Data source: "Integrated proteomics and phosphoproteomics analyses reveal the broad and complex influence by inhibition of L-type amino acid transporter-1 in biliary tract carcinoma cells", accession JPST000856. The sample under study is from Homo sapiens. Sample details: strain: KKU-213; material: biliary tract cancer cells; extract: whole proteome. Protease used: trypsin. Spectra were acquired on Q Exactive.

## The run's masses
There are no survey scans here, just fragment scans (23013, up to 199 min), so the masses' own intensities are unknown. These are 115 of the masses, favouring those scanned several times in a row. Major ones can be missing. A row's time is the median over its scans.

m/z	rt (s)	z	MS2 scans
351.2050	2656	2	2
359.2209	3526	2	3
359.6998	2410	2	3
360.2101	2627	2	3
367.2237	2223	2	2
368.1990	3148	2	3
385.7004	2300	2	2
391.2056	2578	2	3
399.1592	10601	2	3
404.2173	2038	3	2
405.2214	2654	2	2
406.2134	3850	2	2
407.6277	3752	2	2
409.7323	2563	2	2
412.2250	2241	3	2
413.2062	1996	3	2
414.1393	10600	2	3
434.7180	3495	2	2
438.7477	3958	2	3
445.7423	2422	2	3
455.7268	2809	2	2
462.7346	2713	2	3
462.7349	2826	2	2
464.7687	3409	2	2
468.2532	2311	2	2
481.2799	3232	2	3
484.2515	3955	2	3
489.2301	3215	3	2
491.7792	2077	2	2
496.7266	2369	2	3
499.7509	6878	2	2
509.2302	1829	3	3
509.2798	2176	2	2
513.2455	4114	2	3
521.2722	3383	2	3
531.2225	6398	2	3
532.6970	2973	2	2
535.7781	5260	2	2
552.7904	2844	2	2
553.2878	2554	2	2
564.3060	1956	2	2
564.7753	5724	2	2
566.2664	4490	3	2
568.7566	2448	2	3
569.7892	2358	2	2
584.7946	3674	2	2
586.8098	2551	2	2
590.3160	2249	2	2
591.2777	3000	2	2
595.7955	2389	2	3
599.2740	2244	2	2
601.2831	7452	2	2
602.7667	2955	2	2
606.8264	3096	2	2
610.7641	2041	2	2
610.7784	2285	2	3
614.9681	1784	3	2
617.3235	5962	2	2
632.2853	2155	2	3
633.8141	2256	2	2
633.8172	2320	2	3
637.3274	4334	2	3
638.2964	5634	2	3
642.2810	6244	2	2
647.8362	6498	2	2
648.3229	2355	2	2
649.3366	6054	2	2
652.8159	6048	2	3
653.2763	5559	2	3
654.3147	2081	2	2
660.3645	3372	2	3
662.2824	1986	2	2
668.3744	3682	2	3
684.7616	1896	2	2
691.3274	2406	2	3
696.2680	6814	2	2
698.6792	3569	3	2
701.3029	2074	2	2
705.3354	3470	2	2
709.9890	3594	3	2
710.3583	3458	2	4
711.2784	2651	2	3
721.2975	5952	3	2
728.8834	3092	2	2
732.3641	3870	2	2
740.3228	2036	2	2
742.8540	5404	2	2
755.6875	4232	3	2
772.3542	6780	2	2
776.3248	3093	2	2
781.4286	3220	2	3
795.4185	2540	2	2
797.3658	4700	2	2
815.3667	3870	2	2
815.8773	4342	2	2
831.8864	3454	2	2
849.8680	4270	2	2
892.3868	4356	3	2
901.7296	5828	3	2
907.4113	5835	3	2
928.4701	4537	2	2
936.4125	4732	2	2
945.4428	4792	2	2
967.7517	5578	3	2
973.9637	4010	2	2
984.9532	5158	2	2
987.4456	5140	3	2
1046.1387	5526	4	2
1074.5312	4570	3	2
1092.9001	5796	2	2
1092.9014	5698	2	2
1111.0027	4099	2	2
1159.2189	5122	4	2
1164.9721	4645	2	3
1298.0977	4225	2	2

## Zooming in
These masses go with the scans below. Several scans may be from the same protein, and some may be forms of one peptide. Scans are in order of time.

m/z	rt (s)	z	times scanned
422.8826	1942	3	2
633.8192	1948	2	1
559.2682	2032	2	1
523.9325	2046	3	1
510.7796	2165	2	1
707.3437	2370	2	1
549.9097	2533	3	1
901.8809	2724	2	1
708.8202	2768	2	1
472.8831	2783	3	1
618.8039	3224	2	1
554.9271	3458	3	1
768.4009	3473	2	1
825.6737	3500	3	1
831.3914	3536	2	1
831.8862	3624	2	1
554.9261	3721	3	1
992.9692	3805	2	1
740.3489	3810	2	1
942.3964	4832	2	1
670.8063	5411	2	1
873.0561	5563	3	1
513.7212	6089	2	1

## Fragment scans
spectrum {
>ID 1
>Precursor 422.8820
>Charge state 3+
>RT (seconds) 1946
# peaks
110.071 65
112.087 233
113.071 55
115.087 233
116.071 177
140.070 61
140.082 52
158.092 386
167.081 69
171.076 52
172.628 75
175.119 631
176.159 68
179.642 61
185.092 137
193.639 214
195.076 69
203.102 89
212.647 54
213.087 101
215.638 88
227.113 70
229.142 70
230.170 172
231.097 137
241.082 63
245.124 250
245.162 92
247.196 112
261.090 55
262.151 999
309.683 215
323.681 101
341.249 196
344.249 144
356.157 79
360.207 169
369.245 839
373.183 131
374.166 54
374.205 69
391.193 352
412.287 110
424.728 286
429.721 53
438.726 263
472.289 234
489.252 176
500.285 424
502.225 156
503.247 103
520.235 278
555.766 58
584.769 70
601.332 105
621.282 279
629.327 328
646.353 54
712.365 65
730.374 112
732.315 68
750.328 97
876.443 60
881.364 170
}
Explained peaks: {"112.087": "imm R-17", "158.092": "y1-17", "175.119": "y1", "193.639": "b1^2+", "203.102": "internal ET-28", "213.087": "internal ET-18", "230.170": "tag ion", "231.097": "internal ET", "245.124": "y2-17", "261.090": "internal ME", "262.151": "y2", "323.681": "b3^2+", "373.183": "y3-18", "374.166": "y3-17", "374.205": "b4^2+", "391.193": "y3", "429.721": "b5-18^2+", "438.726": "b5^2+", "500.285": "b2-17", "502.225": "y4-18", "503.247": "b6^2+", "520.235": "y4", "621.282": "y5", "629.327": "b3-17", "646.353": "b3", "730.374": "b4-17", "732.315": "y6-18", "750.328": "y6", "876.443": "b5", "881.364": "y7"}
Top candidate: (tmt)-RMETEESR (confidence 99%)
Source protein: GTP-binding protein 4 (GTPBP4, Q9BZE4)

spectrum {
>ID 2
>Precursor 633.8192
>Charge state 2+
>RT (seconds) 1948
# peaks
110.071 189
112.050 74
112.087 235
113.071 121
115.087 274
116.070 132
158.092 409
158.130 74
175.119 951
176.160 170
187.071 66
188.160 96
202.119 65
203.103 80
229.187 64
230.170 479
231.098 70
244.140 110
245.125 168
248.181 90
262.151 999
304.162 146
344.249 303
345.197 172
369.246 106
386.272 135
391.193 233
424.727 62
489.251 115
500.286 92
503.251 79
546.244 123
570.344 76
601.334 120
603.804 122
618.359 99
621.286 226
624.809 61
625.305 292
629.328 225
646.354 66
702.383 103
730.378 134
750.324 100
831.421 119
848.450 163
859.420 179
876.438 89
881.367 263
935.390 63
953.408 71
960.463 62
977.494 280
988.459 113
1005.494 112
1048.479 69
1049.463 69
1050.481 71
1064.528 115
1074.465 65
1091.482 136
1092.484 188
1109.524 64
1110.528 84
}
The same neutral mass as scan 1, in a different charge state and at about the same time. Shared peaks include scan 1's b5, b6^2+, y1, y2, y3, y5, y6 and y7.
Explained peaks: {"112.087": "imm R-17", "158.092": "y1-17", "175.119": "y1", "203.103": "internal ET-28", "230.170": "tag ion", "231.098": "internal ET", "244.140": "y2-18", "245.125": "y2-17", "262.151": "y2", "386.272": "b1", "391.193": "y3", "500.286": "b2-17", "503.251": "b6^2+", "618.359": "a3", "621.286": "y5", "624.809": "precursor-18^2+", "625.305": "precursor-17^2+", "629.328": "b3-17", "646.354": "b3", "730.378": "b4-17", "750.324": "y6", "848.450": "a5", "859.420": "b5-17", "876.438": "b5", "881.367": "y7", "977.494": "a6", "988.459": "b6-17", "1005.494": "b6"}
Top candidate: (tmt)-RMETEESR (confidence 99%)
Source protein: GTP-binding protein 4 (GTPBP4, Q9BZE4)

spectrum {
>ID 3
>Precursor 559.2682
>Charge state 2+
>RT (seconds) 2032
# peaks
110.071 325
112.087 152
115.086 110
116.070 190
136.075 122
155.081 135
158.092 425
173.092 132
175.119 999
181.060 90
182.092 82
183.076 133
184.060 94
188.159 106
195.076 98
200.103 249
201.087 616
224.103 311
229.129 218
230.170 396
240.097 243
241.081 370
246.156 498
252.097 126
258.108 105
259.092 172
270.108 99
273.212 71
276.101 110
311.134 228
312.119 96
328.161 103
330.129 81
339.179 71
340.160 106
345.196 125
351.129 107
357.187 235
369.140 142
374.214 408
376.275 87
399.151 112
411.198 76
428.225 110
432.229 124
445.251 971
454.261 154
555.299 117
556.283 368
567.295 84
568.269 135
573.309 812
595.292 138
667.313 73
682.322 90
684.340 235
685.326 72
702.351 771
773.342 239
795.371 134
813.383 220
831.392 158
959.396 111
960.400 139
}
Explained peaks: {"112.087": "imm R-17", "136.075": "imm Y", "158.092": "y1-17", "175.119": "y1", "230.170": "tag ion", "345.196": "b1", "432.229": "b2", "567.295": "a3", "595.292": "b3", "682.322": "b4", "773.342": "y7"}
Top candidate: (tmt)-DSYSSSSR (confidence 99%)
Source protein: RNA-binding motif protein, X chromosome (RBMX, P38159) (or a close relative)

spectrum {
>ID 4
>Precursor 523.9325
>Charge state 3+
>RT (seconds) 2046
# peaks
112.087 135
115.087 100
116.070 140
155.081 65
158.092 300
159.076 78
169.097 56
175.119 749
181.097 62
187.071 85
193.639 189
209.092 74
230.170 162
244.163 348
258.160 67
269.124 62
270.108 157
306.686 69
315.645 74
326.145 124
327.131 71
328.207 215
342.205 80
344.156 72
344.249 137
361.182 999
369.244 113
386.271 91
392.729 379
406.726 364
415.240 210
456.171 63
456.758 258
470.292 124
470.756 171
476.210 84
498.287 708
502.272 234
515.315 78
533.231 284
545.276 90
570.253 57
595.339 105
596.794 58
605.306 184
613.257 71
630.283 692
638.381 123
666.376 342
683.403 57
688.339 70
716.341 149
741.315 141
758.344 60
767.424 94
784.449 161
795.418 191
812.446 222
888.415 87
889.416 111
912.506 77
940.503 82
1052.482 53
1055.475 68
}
Explained peaks: {"112.087": "imm R-17", "155.081": "internal PG", "158.092": "y1-17", "159.076": "internal GE-28", "169.097": "internal PA", "175.119": "y1", "181.097": "y3^2+", "187.071": "internal GE", "193.639": "b1^2+", "230.170": "tag ion", "258.160": "b2^2+", "270.108": "internal PGD", "306.686": "b3^2+", "315.645": "y6^2+", "327.131": "internal PGDG", "342.205": "b4^2+", "344.156": "y3-17", "361.182": "y3", "386.271": "b1", "406.726": "b5^2+", "456.171": "internal PGDGE", "470.756": "b6^2+", "476.210": "y4", "498.287": "b2-17", "515.315": "b2", "533.231": "y5", "595.339": "b3-17", "596.794": "b9-17^2+", "605.306": "b9^2+", "613.257": "y6-17", "630.283": "y6", "666.376": "b4-17", "683.403": "b4", "741.315": "y7-17", "758.344": "y7", "784.449": "a5", "795.418": "b5-17", "812.446": "b5", "912.506": "a6", "940.503": "b6", "1055.475": "y10"}
Top candidate: (tmt)-REPAEQPGDGER (confidence 99%)
Source protein: Scaffold attachment factor B1 (SAFB, Q15424) (or a close relative)

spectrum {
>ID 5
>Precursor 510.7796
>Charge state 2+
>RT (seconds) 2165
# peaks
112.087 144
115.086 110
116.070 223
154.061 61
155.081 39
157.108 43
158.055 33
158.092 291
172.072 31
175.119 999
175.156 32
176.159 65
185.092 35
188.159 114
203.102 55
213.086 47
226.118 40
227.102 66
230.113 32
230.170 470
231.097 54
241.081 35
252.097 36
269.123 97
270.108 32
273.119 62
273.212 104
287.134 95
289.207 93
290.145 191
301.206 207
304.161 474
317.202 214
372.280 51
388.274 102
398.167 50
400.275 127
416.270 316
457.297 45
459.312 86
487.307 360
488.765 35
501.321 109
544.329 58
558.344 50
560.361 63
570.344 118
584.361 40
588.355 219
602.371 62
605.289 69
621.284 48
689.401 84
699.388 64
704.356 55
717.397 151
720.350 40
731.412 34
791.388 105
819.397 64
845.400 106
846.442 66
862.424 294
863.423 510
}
Explained peaks: {"112.087": "imm R-17", "157.108": "y1-18", "158.092": "y1-17", "175.119": "y1", "203.102": "internal TE-28", "213.086": "internal TE-18", "230.170": "tag ion", "231.097": "internal TE", "287.134": "y2-17", "289.207": "a1", "304.161": "y2", "317.202": "b1", "388.274": "a2", "416.270": "b2", "459.312": "a3", "487.307": "b3", "560.361": "a4", "570.344": "b4-18", "588.355": "b4", "605.289": "y5", "689.401": "a5", "699.388": "b5-18", "704.356": "y6", "717.397": "b5", "846.442": "b6"}
Top candidate: (tmt)-SVATEER (confidence 99%)
Source protein: BAG family molecular chaperone regulator 3 (BAG3, O95817)

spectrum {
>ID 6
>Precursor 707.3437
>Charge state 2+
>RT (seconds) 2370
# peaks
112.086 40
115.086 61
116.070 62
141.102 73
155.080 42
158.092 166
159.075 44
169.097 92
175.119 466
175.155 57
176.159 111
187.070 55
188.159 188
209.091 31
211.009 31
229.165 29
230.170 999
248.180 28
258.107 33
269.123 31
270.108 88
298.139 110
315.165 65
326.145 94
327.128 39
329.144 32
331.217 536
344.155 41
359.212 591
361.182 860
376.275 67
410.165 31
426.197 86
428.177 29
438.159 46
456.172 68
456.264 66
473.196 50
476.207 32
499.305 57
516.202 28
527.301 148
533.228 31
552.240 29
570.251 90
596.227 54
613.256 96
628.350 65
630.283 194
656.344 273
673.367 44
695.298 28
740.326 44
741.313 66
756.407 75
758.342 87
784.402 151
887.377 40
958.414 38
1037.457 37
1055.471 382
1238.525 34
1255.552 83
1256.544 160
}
Relative to scan 4, this peptide measures about 156.10 Da lighter. The peaks in common include that scan's y1, y3, y4, y5, y6, y7 and y10. Moved by the same mass: that scan's b2 to 359.212 (b1 here), b4 to 527.301 (b3 here), b5 to 656.344 (b4 here), b6 to 784.402 (b5 here).
Explained peaks: {"112.086": "imm R-17", "141.102": "internal PA-28", "155.080": "internal PG", "158.092": "y1-17", "159.075": "internal GE-28", "169.097": "internal PA", "175.119": "y1", "187.070": "internal GE", "230.170": "tag ion", "258.107": "internal EQ", "270.108": "internal PGD", "298.139": "internal PAE", "327.128": "internal PGDG", "329.144": "internal AEQ", "331.217": "a1", "344.155": "y3-17", "359.212": "b1", "361.182": "y3", "426.197": "internal PAEQ", "456.172": "internal PGDGE", "456.264": "b2", "476.207": "y4", "499.305": "a3", "516.202": "y5-17", "527.301": "b3", "533.228": "y5", "613.256": "y6-17", "628.350": "a4", "630.283": "y6", "656.344": "b4", "740.326": "y7-18", "741.313": "y7-17", "756.407": "a5", "758.342": "y7", "784.402": "b5", "887.377": "y8", "958.414": "y9", "1037.457": "y10-18", "1055.471": "y10"}
Top candidate: (tmt)-EPAEQPGDGER (confidence 99%)
Source protein: Scaffold attachment factor B1 (SAFB, Q15424) (or a close relative)

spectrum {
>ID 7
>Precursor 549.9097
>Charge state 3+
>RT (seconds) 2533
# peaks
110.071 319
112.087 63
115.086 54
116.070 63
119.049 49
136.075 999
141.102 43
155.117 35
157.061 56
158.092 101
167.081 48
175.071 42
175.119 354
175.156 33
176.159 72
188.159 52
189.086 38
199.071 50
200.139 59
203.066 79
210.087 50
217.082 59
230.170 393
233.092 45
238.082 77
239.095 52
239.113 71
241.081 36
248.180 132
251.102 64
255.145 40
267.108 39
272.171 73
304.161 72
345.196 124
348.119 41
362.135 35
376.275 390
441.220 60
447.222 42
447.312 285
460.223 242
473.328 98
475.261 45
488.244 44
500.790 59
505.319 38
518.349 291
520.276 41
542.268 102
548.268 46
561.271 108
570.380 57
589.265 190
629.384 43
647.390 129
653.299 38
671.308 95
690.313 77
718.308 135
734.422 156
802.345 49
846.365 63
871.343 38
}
Explained peaks: {"110.071": "imm H", "112.087": "imm R-17", "158.092": "y1-17", "175.119": "y1", "230.170": "tag ion", "304.161": "y2", "345.196": "b1", "362.135": "internal MET", "441.220": "y3", "460.223": "b2", "542.268": "y4", "561.271": "a3", "589.265": "b3", "653.299": "y5-18", "671.308": "y5", "690.313": "a4", "718.308": "b4", "802.345": "y6", "846.365": "b5"}
Top candidate: (tmt)-N(deam)DEEQMETHER (confidence 99%)
Source protein: Zinc finger protein 148 (ZNF148, Q9UQR1)

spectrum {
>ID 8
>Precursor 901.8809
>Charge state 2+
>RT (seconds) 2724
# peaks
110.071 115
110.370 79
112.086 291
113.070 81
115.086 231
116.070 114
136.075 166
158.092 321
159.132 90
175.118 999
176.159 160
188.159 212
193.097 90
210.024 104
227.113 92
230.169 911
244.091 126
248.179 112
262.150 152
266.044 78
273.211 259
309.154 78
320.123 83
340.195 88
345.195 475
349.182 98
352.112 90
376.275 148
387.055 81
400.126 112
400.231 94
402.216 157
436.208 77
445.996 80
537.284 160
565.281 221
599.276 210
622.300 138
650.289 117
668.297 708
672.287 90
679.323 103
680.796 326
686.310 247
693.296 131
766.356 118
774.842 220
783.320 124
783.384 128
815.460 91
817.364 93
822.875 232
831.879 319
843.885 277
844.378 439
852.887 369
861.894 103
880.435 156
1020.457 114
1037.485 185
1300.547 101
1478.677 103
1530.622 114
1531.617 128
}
Explained peaks: {"112.086": "imm R-17", "136.075": "imm Y", "158.092": "y1-17", "175.118": "y1", "230.169": "tag ion", "262.150": "y2", "345.195": "b1", "349.182": "y3", "402.216": "b2", "436.208": "y4", "537.284": "a3", "565.281": "b3", "599.276": "y5", "622.300": "b4", "668.297": "y6-98", "679.323": "b5", "680.796": "y13-98^2+", "766.356": "b6", "783.320": "y7-98", "852.887": "precursor-98^2+", "1020.457": "b8-17", "1037.485": "b8"}
Top candidate: (tmt)-DGYGGSRDS(ph)YSSSR (confidence 98%)
Source protein: RNA-binding motif protein, X chromosome (RBMX, P38159) (or a close relative)

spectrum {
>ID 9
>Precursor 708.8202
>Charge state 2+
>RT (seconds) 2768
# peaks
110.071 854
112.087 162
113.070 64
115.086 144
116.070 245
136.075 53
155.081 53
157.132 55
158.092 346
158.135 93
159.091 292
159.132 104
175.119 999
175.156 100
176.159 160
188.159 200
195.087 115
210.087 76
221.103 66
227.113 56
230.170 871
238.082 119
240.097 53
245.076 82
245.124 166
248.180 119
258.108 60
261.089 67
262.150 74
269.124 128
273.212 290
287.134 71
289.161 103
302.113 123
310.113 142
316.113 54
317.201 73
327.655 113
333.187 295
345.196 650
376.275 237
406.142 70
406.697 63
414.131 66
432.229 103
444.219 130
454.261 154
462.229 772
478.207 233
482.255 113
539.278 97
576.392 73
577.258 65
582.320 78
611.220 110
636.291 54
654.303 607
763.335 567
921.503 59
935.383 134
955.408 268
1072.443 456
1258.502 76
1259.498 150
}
Explained peaks: {"110.071": "imm H", "112.087": "imm R-17", "158.092": "y1-17", "159.091": "imm W", "175.119": "y1", "195.087": "internal HG", "230.170": "tag ion", "245.076": "internal DE", "245.124": "y2-17", "262.150": "y2", "302.113": "internal DW", "310.113": "internal HGD", "316.113": "internal DEA", "317.201": "a1", "333.187": "y3", "345.196": "b1", "444.219": "y4-18", "454.261": "a2", "462.229": "y4", "478.207": "b6^2+", "482.255": "b2", "539.278": "b3", "577.258": "y5", "636.291": "b4-18", "654.303": "b4", "763.335": "y6", "935.383": "y8", "955.408": "b6", "1072.443": "y9"}
Top candidate: (tmt)-DHGDWDEASR (confidence 99%)
Source protein: Protein CREG1 (CREG1, O75629)

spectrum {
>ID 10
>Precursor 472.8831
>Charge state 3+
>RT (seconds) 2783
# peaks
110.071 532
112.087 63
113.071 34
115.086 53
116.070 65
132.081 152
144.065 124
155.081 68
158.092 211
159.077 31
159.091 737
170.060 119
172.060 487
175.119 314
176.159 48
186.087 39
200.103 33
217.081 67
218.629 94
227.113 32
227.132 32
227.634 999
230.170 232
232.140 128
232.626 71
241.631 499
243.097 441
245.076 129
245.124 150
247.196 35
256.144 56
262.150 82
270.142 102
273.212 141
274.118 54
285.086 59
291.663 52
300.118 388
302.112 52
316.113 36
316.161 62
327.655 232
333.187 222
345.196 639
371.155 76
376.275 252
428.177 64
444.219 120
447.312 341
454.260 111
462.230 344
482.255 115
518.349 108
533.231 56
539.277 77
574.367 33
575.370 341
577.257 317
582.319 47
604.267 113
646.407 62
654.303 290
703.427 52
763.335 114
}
Same neutral mass as scan 9, in a different charge state and at about the same time. Shared peaks include scan 9's b3, b4, y1, y2, y3, y4, y5 and y6.
Explained peaks: {"110.071": "imm H", "112.087": "imm R-17", "158.092": "y1-17", "159.077": "internal AS", "159.091": "imm W", "175.119": "y1", "217.081": "internal DE-28", "230.170": "tag ion", "232.626": "b2-18^2+", "241.631": "b2^2+", "245.076": "internal DE", "245.124": "y2-17", "262.150": "y2", "270.142": "b3^2+", "274.118": "internal DW-28", "302.112": "internal DW", "316.113": "internal DEA", "316.161": "y3-17", "327.655": "b4^2+", "333.187": "y3", "345.196": "b1", "444.219": "y4-18", "454.260": "a2", "462.230": "y4", "482.255": "b2", "539.277": "b3", "577.257": "y5", "654.303": "b4", "763.335": "y6"}
Top candidate: (tmt)-DHGDWDEASR (confidence 99%)
Source protein: Protein CREG1 (CREG1, O75629)

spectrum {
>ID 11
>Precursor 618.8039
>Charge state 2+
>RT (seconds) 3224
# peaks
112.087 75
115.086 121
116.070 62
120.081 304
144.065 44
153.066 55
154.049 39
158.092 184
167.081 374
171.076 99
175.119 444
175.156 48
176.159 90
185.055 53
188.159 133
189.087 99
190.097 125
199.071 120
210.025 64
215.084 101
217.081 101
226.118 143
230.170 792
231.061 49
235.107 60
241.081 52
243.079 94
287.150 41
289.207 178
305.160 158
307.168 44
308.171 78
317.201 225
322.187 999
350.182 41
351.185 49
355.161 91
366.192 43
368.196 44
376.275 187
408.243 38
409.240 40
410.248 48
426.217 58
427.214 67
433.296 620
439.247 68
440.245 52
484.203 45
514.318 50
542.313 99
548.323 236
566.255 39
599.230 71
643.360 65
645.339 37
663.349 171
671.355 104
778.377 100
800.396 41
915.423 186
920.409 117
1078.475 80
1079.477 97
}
Explained peaks: {"112.087": "imm R-17", "120.081": "imm F", "158.092": "y1-17", "175.119": "y1", "230.170": "tag ion", "289.207": "a1", "305.160": "y2-17", "317.201": "b1", "322.187": "y2", "355.161": "internal PQE", "484.203": "internal PQEE", "514.318": "a3", "542.313": "b3", "566.255": "y4", "599.230": "internal PQEED", "643.360": "a4", "671.355": "b4", "800.396": "b5", "915.423": "b6", "920.409": "y7"}
Top candidate: (tmt)-SPQEEDFR (confidence 99%)
Source protein: RNA-binding protein 12B (RBM12B, Q8IXT5)

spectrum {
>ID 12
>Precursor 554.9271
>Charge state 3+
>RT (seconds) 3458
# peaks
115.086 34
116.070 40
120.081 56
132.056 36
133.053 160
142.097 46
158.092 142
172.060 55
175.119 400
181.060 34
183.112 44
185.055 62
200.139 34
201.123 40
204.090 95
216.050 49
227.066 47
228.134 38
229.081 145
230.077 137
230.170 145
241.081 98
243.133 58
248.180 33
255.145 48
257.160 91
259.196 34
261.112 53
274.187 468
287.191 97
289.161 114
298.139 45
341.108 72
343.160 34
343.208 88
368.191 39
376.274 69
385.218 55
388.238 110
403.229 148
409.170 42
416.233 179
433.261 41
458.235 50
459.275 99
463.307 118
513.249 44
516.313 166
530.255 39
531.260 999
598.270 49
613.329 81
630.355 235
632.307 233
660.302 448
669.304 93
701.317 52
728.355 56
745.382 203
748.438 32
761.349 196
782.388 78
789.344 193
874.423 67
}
Explained peaks: {"158.092": "y1-17", "175.119": "y1", "200.139": "internal NL-28", "228.134": "internal NL", "230.077": "internal N(deam)N", "230.170": "tag ion", "243.133": "internal LE", "257.160": "y2-17", "259.196": "a1", "274.187": "y2", "287.191": "b1", "343.160": "internal N(deam)NL", "385.218": "y3-18", "388.238": "a2", "403.229": "y3", "416.233": "b2", "513.249": "b3-18", "516.313": "y4", "531.260": "b3", "613.329": "y5-17", "630.355": "y5", "632.307": "a4", "660.302": "b4", "728.355": "y6-17", "745.382": "y6", "761.349": "a5", "789.344": "b5", "874.423": "y7"}
Top candidate: (tmt)-GEDEEEN(deam)NLEVR (confidence 98%)
Source protein: Dolichyl-diphosphooligosaccharide--protein glycosyltransferase subunit 1 (RPN1, P04843)

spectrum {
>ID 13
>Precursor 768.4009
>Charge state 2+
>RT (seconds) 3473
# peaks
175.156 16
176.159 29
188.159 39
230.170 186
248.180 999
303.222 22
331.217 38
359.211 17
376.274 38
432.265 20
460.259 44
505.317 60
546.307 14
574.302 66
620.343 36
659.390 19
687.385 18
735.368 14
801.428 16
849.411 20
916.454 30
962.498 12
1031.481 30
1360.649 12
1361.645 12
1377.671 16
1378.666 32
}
Explained peaks: {"230.170": "tag ion", "303.222": "a1", "331.217": "b1", "376.274": "y1", "432.265": "a2", "460.259": "b2", "505.317": "y2", "546.307": "a3", "574.302": "b3", "620.343": "y3", "659.390": "a4", "687.385": "b4", "735.368": "y4", "801.428": "b5", "849.411": "y5", "916.454": "b6", "962.498": "y6", "1031.481": "b7"}
Top candidate: (tmt)-TENLNDDEK(tmt) (confidence 99%)
Source protein: Plastin-2 (LCP1, P13796)

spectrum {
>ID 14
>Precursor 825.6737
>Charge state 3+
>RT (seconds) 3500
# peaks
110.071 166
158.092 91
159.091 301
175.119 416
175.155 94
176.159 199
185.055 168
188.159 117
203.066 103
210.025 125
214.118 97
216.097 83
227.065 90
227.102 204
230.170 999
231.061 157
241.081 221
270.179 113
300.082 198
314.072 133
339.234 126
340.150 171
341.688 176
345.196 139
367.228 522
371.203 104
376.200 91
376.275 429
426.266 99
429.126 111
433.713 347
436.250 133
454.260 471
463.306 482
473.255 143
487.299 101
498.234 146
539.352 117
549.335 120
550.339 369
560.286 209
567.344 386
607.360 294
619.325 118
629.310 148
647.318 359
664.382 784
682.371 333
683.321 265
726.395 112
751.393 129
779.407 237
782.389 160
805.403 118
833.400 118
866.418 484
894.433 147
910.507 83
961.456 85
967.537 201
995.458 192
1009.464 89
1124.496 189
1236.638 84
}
Explained peaks: {"110.071": "imm H", "203.066": "internal DD-28", "230.170": "tag ion", "231.061": "internal DD", "339.234": "a1", "341.688": "b4^2+", "367.228": "b1", "376.200": "b5-98^2+", "376.275": "y1", "426.266": "a2", "433.713": "b6-98^2+", "436.250": "b2-18", "454.260": "b2", "463.306": "y2", "498.234": "b7-98^2+", "539.352": "a3", "549.335": "b3-18", "550.339": "y3", "567.344": "b3", "607.360": "y4", "664.382": "y5", "682.371": "b4", "751.393": "b5-98", "779.407": "y6", "866.418": "b6-98", "894.433": "y7", "995.458": "b7-98", "1009.464": "y8", "1124.496": "y9"}
Top candidate: (tmt)-HSLDS(ph)DEEEDDDDGGSSK(tmt) (confidence 99%)
Source protein: CD2 antigen cytoplasmic tail-binding protein 2 (CD2BP2, O95400)

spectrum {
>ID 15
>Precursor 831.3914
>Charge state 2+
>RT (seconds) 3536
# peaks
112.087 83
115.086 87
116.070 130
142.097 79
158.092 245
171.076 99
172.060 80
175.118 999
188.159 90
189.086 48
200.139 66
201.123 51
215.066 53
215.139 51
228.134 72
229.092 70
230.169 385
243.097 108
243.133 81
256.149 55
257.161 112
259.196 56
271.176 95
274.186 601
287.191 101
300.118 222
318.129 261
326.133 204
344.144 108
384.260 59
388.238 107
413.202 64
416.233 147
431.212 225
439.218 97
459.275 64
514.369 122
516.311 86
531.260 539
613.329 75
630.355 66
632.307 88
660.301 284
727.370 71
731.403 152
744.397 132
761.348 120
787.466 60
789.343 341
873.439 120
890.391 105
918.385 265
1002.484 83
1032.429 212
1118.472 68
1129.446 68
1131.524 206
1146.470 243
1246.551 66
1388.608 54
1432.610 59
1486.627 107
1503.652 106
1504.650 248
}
Compared with scan 12, the neutral mass is about 0.99 Da lighter. Shared peaks include that scan's b2, b3, b4, b5, y1, y2, y4 and y5. Shifted by that mass: scan 12's y6 to 744.397, y7 to 873.439.
Explained peaks: {"112.087": "imm R-17", "158.092": "y1-17", "175.118": "y1", "200.139": "internal NL-28", "215.139": "internal LE-28", "228.134": "internal NL", "229.092": "internal NN", "230.169": "tag ion", "243.133": "internal LE", "257.161": "y2-17", "259.196": "a1", "274.186": "y2", "287.191": "b1", "388.238": "a2", "416.233": "b2", "516.311": "y4", "531.260": "b3", "613.329": "y5-17", "630.355": "y5", "632.307": "a4", "660.301": "b4", "727.370": "y6-17", "744.397": "y6", "761.348": "a5", "789.343": "b5", "873.439": "y7", "890.391": "a6", "918.385": "b6", "1002.484": "y8", "1032.429": "b7", "1118.472": "a8", "1129.446": "b8-17", "1131.524": "y9", "1146.470": "b8", "1246.551": "y10", "1388.608": "b10"}
Top candidate: (tmt)-GEDEEENNLEVR (confidence 99%)
Source protein: Dolichyl-diphosphooligosaccharide--protein glycosyltransferase subunit 1 (RPN1, P04843)

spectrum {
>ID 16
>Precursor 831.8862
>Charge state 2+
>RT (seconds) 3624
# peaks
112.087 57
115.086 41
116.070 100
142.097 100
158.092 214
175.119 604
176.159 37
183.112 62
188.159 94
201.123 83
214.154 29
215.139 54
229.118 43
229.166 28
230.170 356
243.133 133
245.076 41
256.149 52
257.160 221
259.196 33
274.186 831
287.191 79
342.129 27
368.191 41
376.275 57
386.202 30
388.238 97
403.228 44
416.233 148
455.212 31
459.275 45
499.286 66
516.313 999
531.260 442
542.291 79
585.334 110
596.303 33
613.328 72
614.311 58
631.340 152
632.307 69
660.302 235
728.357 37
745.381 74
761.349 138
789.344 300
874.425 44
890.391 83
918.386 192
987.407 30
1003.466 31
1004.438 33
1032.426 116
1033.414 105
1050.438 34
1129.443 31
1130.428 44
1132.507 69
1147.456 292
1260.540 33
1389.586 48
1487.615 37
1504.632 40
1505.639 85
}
Same neutral mass as scan 12, at another charge, but 3 min later. A modification may sit on another residue here, which would move the fragments between the two sites. The peaks in common include scan 12's b4, b5, y1, y2, y3, y4, y6 and y7.
Explained peaks: {"112.087": "imm R-17", "158.092": "y1-17", "175.119": "y1", "201.123": "internal N(deam)L-28", "215.139": "internal LE-28", "229.118": "internal N(deam)L", "230.170": "tag ion", "243.133": "internal LE", "245.076": "internal ED", "257.160": "y2-17", "259.196": "a1", "274.186": "y2", "287.191": "b1", "386.202": "y3-17", "388.238": "a2", "403.228": "y3", "416.233": "b2", "499.286": "y4-17", "516.313": "y4", "531.260": "b3", "613.328": "y5-18", "614.311": "y5-17", "631.340": "y5", "632.307": "a4", "660.302": "b4", "728.357": "y6-17", "745.381": "y6", "761.349": "a5", "789.344": "b5", "874.425": "y7", "890.391": "a6", "918.386": "b6", "1003.466": "y8", "1004.438": "a7", "1032.426": "b7", "1129.443": "b8-18", "1130.428": "b8-17", "1132.507": "y9", "1147.456": "b8", "1260.540": "b9", "1389.586": "b10"}
Top candidate: (tmt)-GEDEEENN(deam)LEVR (confidence 99%)
Source protein: Dolichyl-diphosphooligosaccharide--protein glycosyltransferase subunit 1 (RPN1, P04843)

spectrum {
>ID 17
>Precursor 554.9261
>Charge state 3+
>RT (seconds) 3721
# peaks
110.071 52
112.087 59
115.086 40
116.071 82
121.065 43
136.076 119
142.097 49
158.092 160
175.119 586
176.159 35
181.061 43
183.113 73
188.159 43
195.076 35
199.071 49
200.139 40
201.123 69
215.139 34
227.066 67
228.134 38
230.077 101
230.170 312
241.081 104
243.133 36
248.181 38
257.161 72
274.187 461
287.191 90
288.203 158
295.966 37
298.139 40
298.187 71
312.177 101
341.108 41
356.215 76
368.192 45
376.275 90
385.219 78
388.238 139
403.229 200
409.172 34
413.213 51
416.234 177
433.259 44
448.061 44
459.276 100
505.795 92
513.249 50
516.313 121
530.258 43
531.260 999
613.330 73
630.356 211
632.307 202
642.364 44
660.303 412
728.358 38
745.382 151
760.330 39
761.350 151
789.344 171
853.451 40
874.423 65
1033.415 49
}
The same neutral mass as scan 16, at another charge, but 2 min later. A modification may sit on another residue here, which would move the fragments between the two sites. Recurring here: scan 16's b4, b5, y1, y2, y3, y4, y6 and y7.
Explained peaks: {"112.087": "imm R-17", "158.092": "y1-17", "175.119": "y1", "200.139": "internal NL-28", "215.139": "internal LE-28", "228.134": "internal NL", "230.077": "internal N(deam)N", "230.170": "tag ion", "243.133": "internal LE", "257.161": "y2-17", "274.187": "y2", "287.191": "b1", "385.219": "y3-18", "388.238": "a2", "403.229": "y3", "416.234": "b2", "513.249": "b3-18", "516.313": "y4", "531.260": "b3", "613.330": "y5-17", "630.356": "y5", "632.307": "a4", "660.303": "b4", "728.358": "y6-17", "745.382": "y6", "761.350": "a5", "789.344": "b5", "874.423": "y7", "1033.415": "b7"}
Top candidate: (tmt)-GEDEEEN(deam)NLEVR (confidence 99%)
Source protein: Dolichyl-diphosphooligosaccharide--protein glycosyltransferase subunit 1 (RPN1, P04843)

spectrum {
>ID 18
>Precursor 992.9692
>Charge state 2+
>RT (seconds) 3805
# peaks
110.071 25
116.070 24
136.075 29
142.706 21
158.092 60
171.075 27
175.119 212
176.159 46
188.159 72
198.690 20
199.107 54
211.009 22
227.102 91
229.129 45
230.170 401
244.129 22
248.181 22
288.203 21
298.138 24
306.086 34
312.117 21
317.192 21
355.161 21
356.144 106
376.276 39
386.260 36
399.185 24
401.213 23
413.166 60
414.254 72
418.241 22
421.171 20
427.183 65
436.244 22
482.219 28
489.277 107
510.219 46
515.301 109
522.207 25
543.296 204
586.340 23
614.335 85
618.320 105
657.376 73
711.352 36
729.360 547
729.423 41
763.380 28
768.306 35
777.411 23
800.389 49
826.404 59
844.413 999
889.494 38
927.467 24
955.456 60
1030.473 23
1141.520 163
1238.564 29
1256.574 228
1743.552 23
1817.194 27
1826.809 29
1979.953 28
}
Explained peaks: {"158.092": "y1-17", "175.119": "y1", "199.107": "internal PE-28", "227.102": "internal PE", "229.129": "y2-17", "230.170": "tag ion", "244.129": "internal ATA", "298.138": "internal PEA", "317.192": "y3", "356.144": "internal PEE", "386.260": "a2", "401.213": "y4-17", "413.166": "internal EADP", "414.254": "b2", "418.241": "y4", "427.183": "internal PEEA", "489.277": "y5", "510.219": "internal PEADP", "515.301": "a3", "543.296": "b3", "586.340": "a4", "614.335": "b4", "618.320": "y6", "711.352": "b5-18", "729.360": "b5", "844.413": "y8", "955.456": "b7", "1030.473": "y10", "1141.520": "b9", "1238.564": "b10", "1256.574": "y12"}
Top candidate: (tmt)-PSEADPEADPEEATAAR (confidence 99%)
Source protein: Protein AATF (AATF, Q9NY61)

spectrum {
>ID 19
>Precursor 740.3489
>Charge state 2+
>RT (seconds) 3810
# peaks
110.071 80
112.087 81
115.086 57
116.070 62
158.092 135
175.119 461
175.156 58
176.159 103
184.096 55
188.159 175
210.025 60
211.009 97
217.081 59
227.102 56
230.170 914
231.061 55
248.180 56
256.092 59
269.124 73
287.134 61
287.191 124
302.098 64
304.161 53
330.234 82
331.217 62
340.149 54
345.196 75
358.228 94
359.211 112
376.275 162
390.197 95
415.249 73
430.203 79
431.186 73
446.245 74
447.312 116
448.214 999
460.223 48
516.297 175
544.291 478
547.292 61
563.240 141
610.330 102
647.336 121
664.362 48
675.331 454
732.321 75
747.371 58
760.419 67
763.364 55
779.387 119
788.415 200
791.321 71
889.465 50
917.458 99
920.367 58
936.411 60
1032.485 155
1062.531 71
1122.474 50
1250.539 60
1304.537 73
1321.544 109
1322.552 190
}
Explained peaks: {"112.087": "imm R-17", "158.092": "y1-17", "175.119": "y1", "217.081": "internal SE", "230.170": "tag ion", "287.134": "y2-17", "287.191": "b1", "302.098": "internal EDG", "304.161": "y2", "330.234": "a2", "358.228": "b2", "415.249": "b3", "430.203": "y4-18", "431.186": "y4-17", "448.214": "y4", "516.297": "a4", "544.291": "b4", "563.240": "y5", "647.336": "a5", "675.331": "b5", "760.419": "a6", "788.415": "b6", "889.465": "a7", "917.458": "b7", "936.411": "y8", "1032.485": "b8", "1122.474": "y10"}
Top candidate: (tmt)-GAGEMLEDGSER (confidence 99%)
Source protein: Anaphase-promoting complex subunit 16 (ANAPC16, Q96DE5)

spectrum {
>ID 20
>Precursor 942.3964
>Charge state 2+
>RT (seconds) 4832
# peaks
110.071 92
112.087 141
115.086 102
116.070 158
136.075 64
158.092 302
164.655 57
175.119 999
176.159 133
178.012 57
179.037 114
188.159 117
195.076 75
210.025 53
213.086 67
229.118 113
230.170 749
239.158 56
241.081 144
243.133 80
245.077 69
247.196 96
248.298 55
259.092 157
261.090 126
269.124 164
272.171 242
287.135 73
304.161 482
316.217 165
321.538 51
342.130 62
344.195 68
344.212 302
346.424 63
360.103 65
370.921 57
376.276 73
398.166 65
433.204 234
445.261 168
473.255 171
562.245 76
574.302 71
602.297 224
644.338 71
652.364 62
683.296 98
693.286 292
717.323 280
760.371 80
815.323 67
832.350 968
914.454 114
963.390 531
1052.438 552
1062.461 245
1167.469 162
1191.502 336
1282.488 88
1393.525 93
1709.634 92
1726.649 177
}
Explained peaks: {"112.087": "imm R-17", "158.092": "y1-17", "175.119": "y1", "229.118": "internal VE", "230.170": "tag ion", "241.081": "internal EE-18", "245.077": "internal ED", "259.092": "internal EE", "261.090": "internal EM", "287.135": "y2-17", "304.161": "y2", "316.217": "a1", "344.212": "b1", "360.103": "internal EDD", "433.204": "y3", "445.261": "a2", "473.255": "b2", "562.245": "y4", "574.302": "a3", "602.297": "b3", "693.286": "y5", "717.323": "b4", "815.323": "b5-17", "832.350": "b5", "963.390": "b6", "1052.438": "y8", "1062.461": "b7", "1167.469": "y9", "1191.502": "b8", "1282.488": "y10", "1393.525": "y11-18"}
Top candidate: (tmt)-NEEDDMVEMEEER (confidence 99%)
Source protein: Nucleobindin-2 (NUCB2, P80303)

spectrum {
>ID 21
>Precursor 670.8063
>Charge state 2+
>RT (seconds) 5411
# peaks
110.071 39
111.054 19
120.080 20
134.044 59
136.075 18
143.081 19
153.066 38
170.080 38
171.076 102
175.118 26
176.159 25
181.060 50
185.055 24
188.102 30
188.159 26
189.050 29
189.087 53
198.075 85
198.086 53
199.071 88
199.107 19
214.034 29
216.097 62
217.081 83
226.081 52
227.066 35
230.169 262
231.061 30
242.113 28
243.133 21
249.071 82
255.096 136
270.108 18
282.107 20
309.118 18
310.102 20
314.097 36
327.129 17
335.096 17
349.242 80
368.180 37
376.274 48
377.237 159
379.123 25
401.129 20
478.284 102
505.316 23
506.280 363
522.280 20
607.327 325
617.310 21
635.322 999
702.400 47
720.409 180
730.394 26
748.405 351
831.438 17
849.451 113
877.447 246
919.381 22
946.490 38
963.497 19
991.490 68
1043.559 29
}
Explained peaks: {"120.080": "imm F", "134.044": "y1", "188.102": "internal NT-28", "189.087": "internal TD-28", "198.086": "internal NT-18", "199.071": "internal TD-18", "216.097": "internal NT", "217.081": "internal TD", "230.169": "tag ion", "231.061": "y2-18", "243.133": "internal EL", "249.071": "y2", "349.242": "a1", "377.237": "b1", "478.284": "a2", "506.280": "b2", "607.327": "a3", "617.310": "b3-18", "635.322": "b3", "720.409": "a4", "730.394": "b4-18", "748.405": "b4", "849.451": "a5", "877.447": "b5", "963.497": "a6", "991.490": "b6"}
Top candidate: (tmt)-FEELENTDD (confidence 99%)
Source protein: Mesoderm induction early response protein 1 (MIER1, Q8N108)

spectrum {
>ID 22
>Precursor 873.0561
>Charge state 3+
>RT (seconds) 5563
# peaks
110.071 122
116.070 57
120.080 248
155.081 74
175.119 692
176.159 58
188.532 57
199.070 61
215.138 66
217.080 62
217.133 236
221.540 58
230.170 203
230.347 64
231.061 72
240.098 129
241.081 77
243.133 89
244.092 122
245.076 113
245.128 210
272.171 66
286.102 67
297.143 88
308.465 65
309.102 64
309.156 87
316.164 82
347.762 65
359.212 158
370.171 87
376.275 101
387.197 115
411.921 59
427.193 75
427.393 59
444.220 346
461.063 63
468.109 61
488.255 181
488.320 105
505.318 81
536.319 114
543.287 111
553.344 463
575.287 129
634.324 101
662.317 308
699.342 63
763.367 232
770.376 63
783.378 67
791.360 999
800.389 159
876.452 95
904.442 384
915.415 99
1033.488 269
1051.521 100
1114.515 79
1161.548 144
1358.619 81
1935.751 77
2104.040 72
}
Explained peaks: {"120.080": "imm F", "155.081": "internal GP", "175.119": "y1", "199.070": "internal ES-18", "215.138": "internal EL-28", "217.080": "internal ES", "217.133": "internal PF-28", "230.170": "tag ion", "243.133": "internal EL", "244.092": "internal QD", "245.128": "internal PF", "316.164": "internal PFA", "359.212": "b1", "370.171": "y3-17", "387.197": "y3", "427.193": "y4-17", "444.220": "y4", "488.255": "b2", "543.287": "y5", "575.287": "b3", "634.324": "a4", "662.317": "b4", "699.342": "y7-98", "763.367": "a5", "791.360": "b5", "800.389": "y8-98", "876.452": "a6", "904.442": "b6", "915.415": "y9-98", "1033.488": "b7", "1114.515": "y11-98", "1161.548": "b8", "1358.619": "y13-98"}
Top candidate: (tmt)-EESSELEQPFAQDTS(ph)SVGPDR (confidence 60%); else (tmt)-EESSELEQPFAQDTSS(ph)VGPDR (confidence 30%); else (tmt)-EESSELEQPFAQDT(ph)SSVGPDR (confidence 5%)
The peaks do not settle the modification site.
Source protein: Scaffold attachment factor B1 (SAFB, Q15424) (or a close relative)

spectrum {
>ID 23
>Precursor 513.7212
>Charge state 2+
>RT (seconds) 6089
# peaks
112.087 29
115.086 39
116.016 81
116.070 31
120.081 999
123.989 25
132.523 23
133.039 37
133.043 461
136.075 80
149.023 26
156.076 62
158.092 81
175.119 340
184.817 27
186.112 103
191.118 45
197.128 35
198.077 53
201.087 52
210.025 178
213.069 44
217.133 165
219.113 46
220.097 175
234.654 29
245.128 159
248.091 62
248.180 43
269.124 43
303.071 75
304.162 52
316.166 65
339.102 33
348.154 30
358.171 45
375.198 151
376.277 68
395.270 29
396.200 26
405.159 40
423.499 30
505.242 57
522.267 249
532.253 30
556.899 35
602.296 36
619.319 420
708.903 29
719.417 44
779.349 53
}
Explained peaks: none made
Top candidate: not identified

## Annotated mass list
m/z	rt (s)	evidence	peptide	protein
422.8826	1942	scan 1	(tmt)-RMETEESR	GTPBP4
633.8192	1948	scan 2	(tmt)-RMETEESR	GTPBP4
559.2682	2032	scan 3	(tmt)-DSYSSSSR	RBMX (or a close relative)
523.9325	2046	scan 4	(tmt)-REPAEQPGDGER	SAFB (or a close relative)
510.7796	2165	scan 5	(tmt)-SVATEER	BAG3
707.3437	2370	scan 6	(tmt)-EPAEQPGDGER	SAFB (or a close relative)
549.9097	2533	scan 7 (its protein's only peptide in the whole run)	(tmt)-N(deam)DEEQMETHER	ZNF148 (rests on one peptide)
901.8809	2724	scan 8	(tmt)-DGYGGSRDS(ph)YSSSR	RBMX (or a close relative)
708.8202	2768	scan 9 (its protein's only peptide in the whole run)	(tmt)-DHGDWDEASR	CREG1 (rests on one peptide)
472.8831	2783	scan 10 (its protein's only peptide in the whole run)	(tmt)-DHGDWDEASR	CREG1 (rests on one peptide)
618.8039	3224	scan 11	(tmt)-SPQEEDFR	RBM12B
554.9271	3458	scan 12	(tmt)-GEDEEEN(deam)NLEVR	RPN1
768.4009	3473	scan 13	(tmt)-TENLNDDEK(tmt)	LCP1
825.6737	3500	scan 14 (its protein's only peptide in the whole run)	(tmt)-HSLDS(ph)DEEEDDDDGGSSK(tmt)	CD2BP2 (rests on one peptide)
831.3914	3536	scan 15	(tmt)-GEDEEENNLEVR	RPN1
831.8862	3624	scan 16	(tmt)-GEDEEENN(deam)LEVR	RPN1
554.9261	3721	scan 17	(tmt)-GEDEEEN(deam)NLEVR	RPN1
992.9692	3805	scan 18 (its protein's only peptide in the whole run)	(tmt)-PSEADPEADPEEATAAR	AATF (rests on one peptide)
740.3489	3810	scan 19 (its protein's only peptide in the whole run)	(tmt)-GAGEMLEDGSER	ANAPC16 (rests on one peptide)
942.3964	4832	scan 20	(tmt)-NEEDDMVEMEEER	NUCB2
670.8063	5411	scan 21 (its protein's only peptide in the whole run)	(tmt)-FEELENTDD	MIER1 (rests on one peptide)
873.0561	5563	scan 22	(tmt)-EESSELEQPFAQDTS(ph)SVGPDR (site uncertain)	SAFB (or a close relative)
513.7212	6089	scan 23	unassigned	-

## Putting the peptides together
- Scans 3 and 8: 2 peptides of RNA-binding motif protein, X chromosome (RBMX, P38159). These scans cover residues 318-331 and 362-369 of its 391 residues. Each could also come from a close relative.
- Scans 4, 6 and 22: 3 peptides of Scaffold attachment factor B1 (SAFB, Q15424). These scans cover residues 232-252 and 295-306 of its 915 residues. Each could also come from a close relative.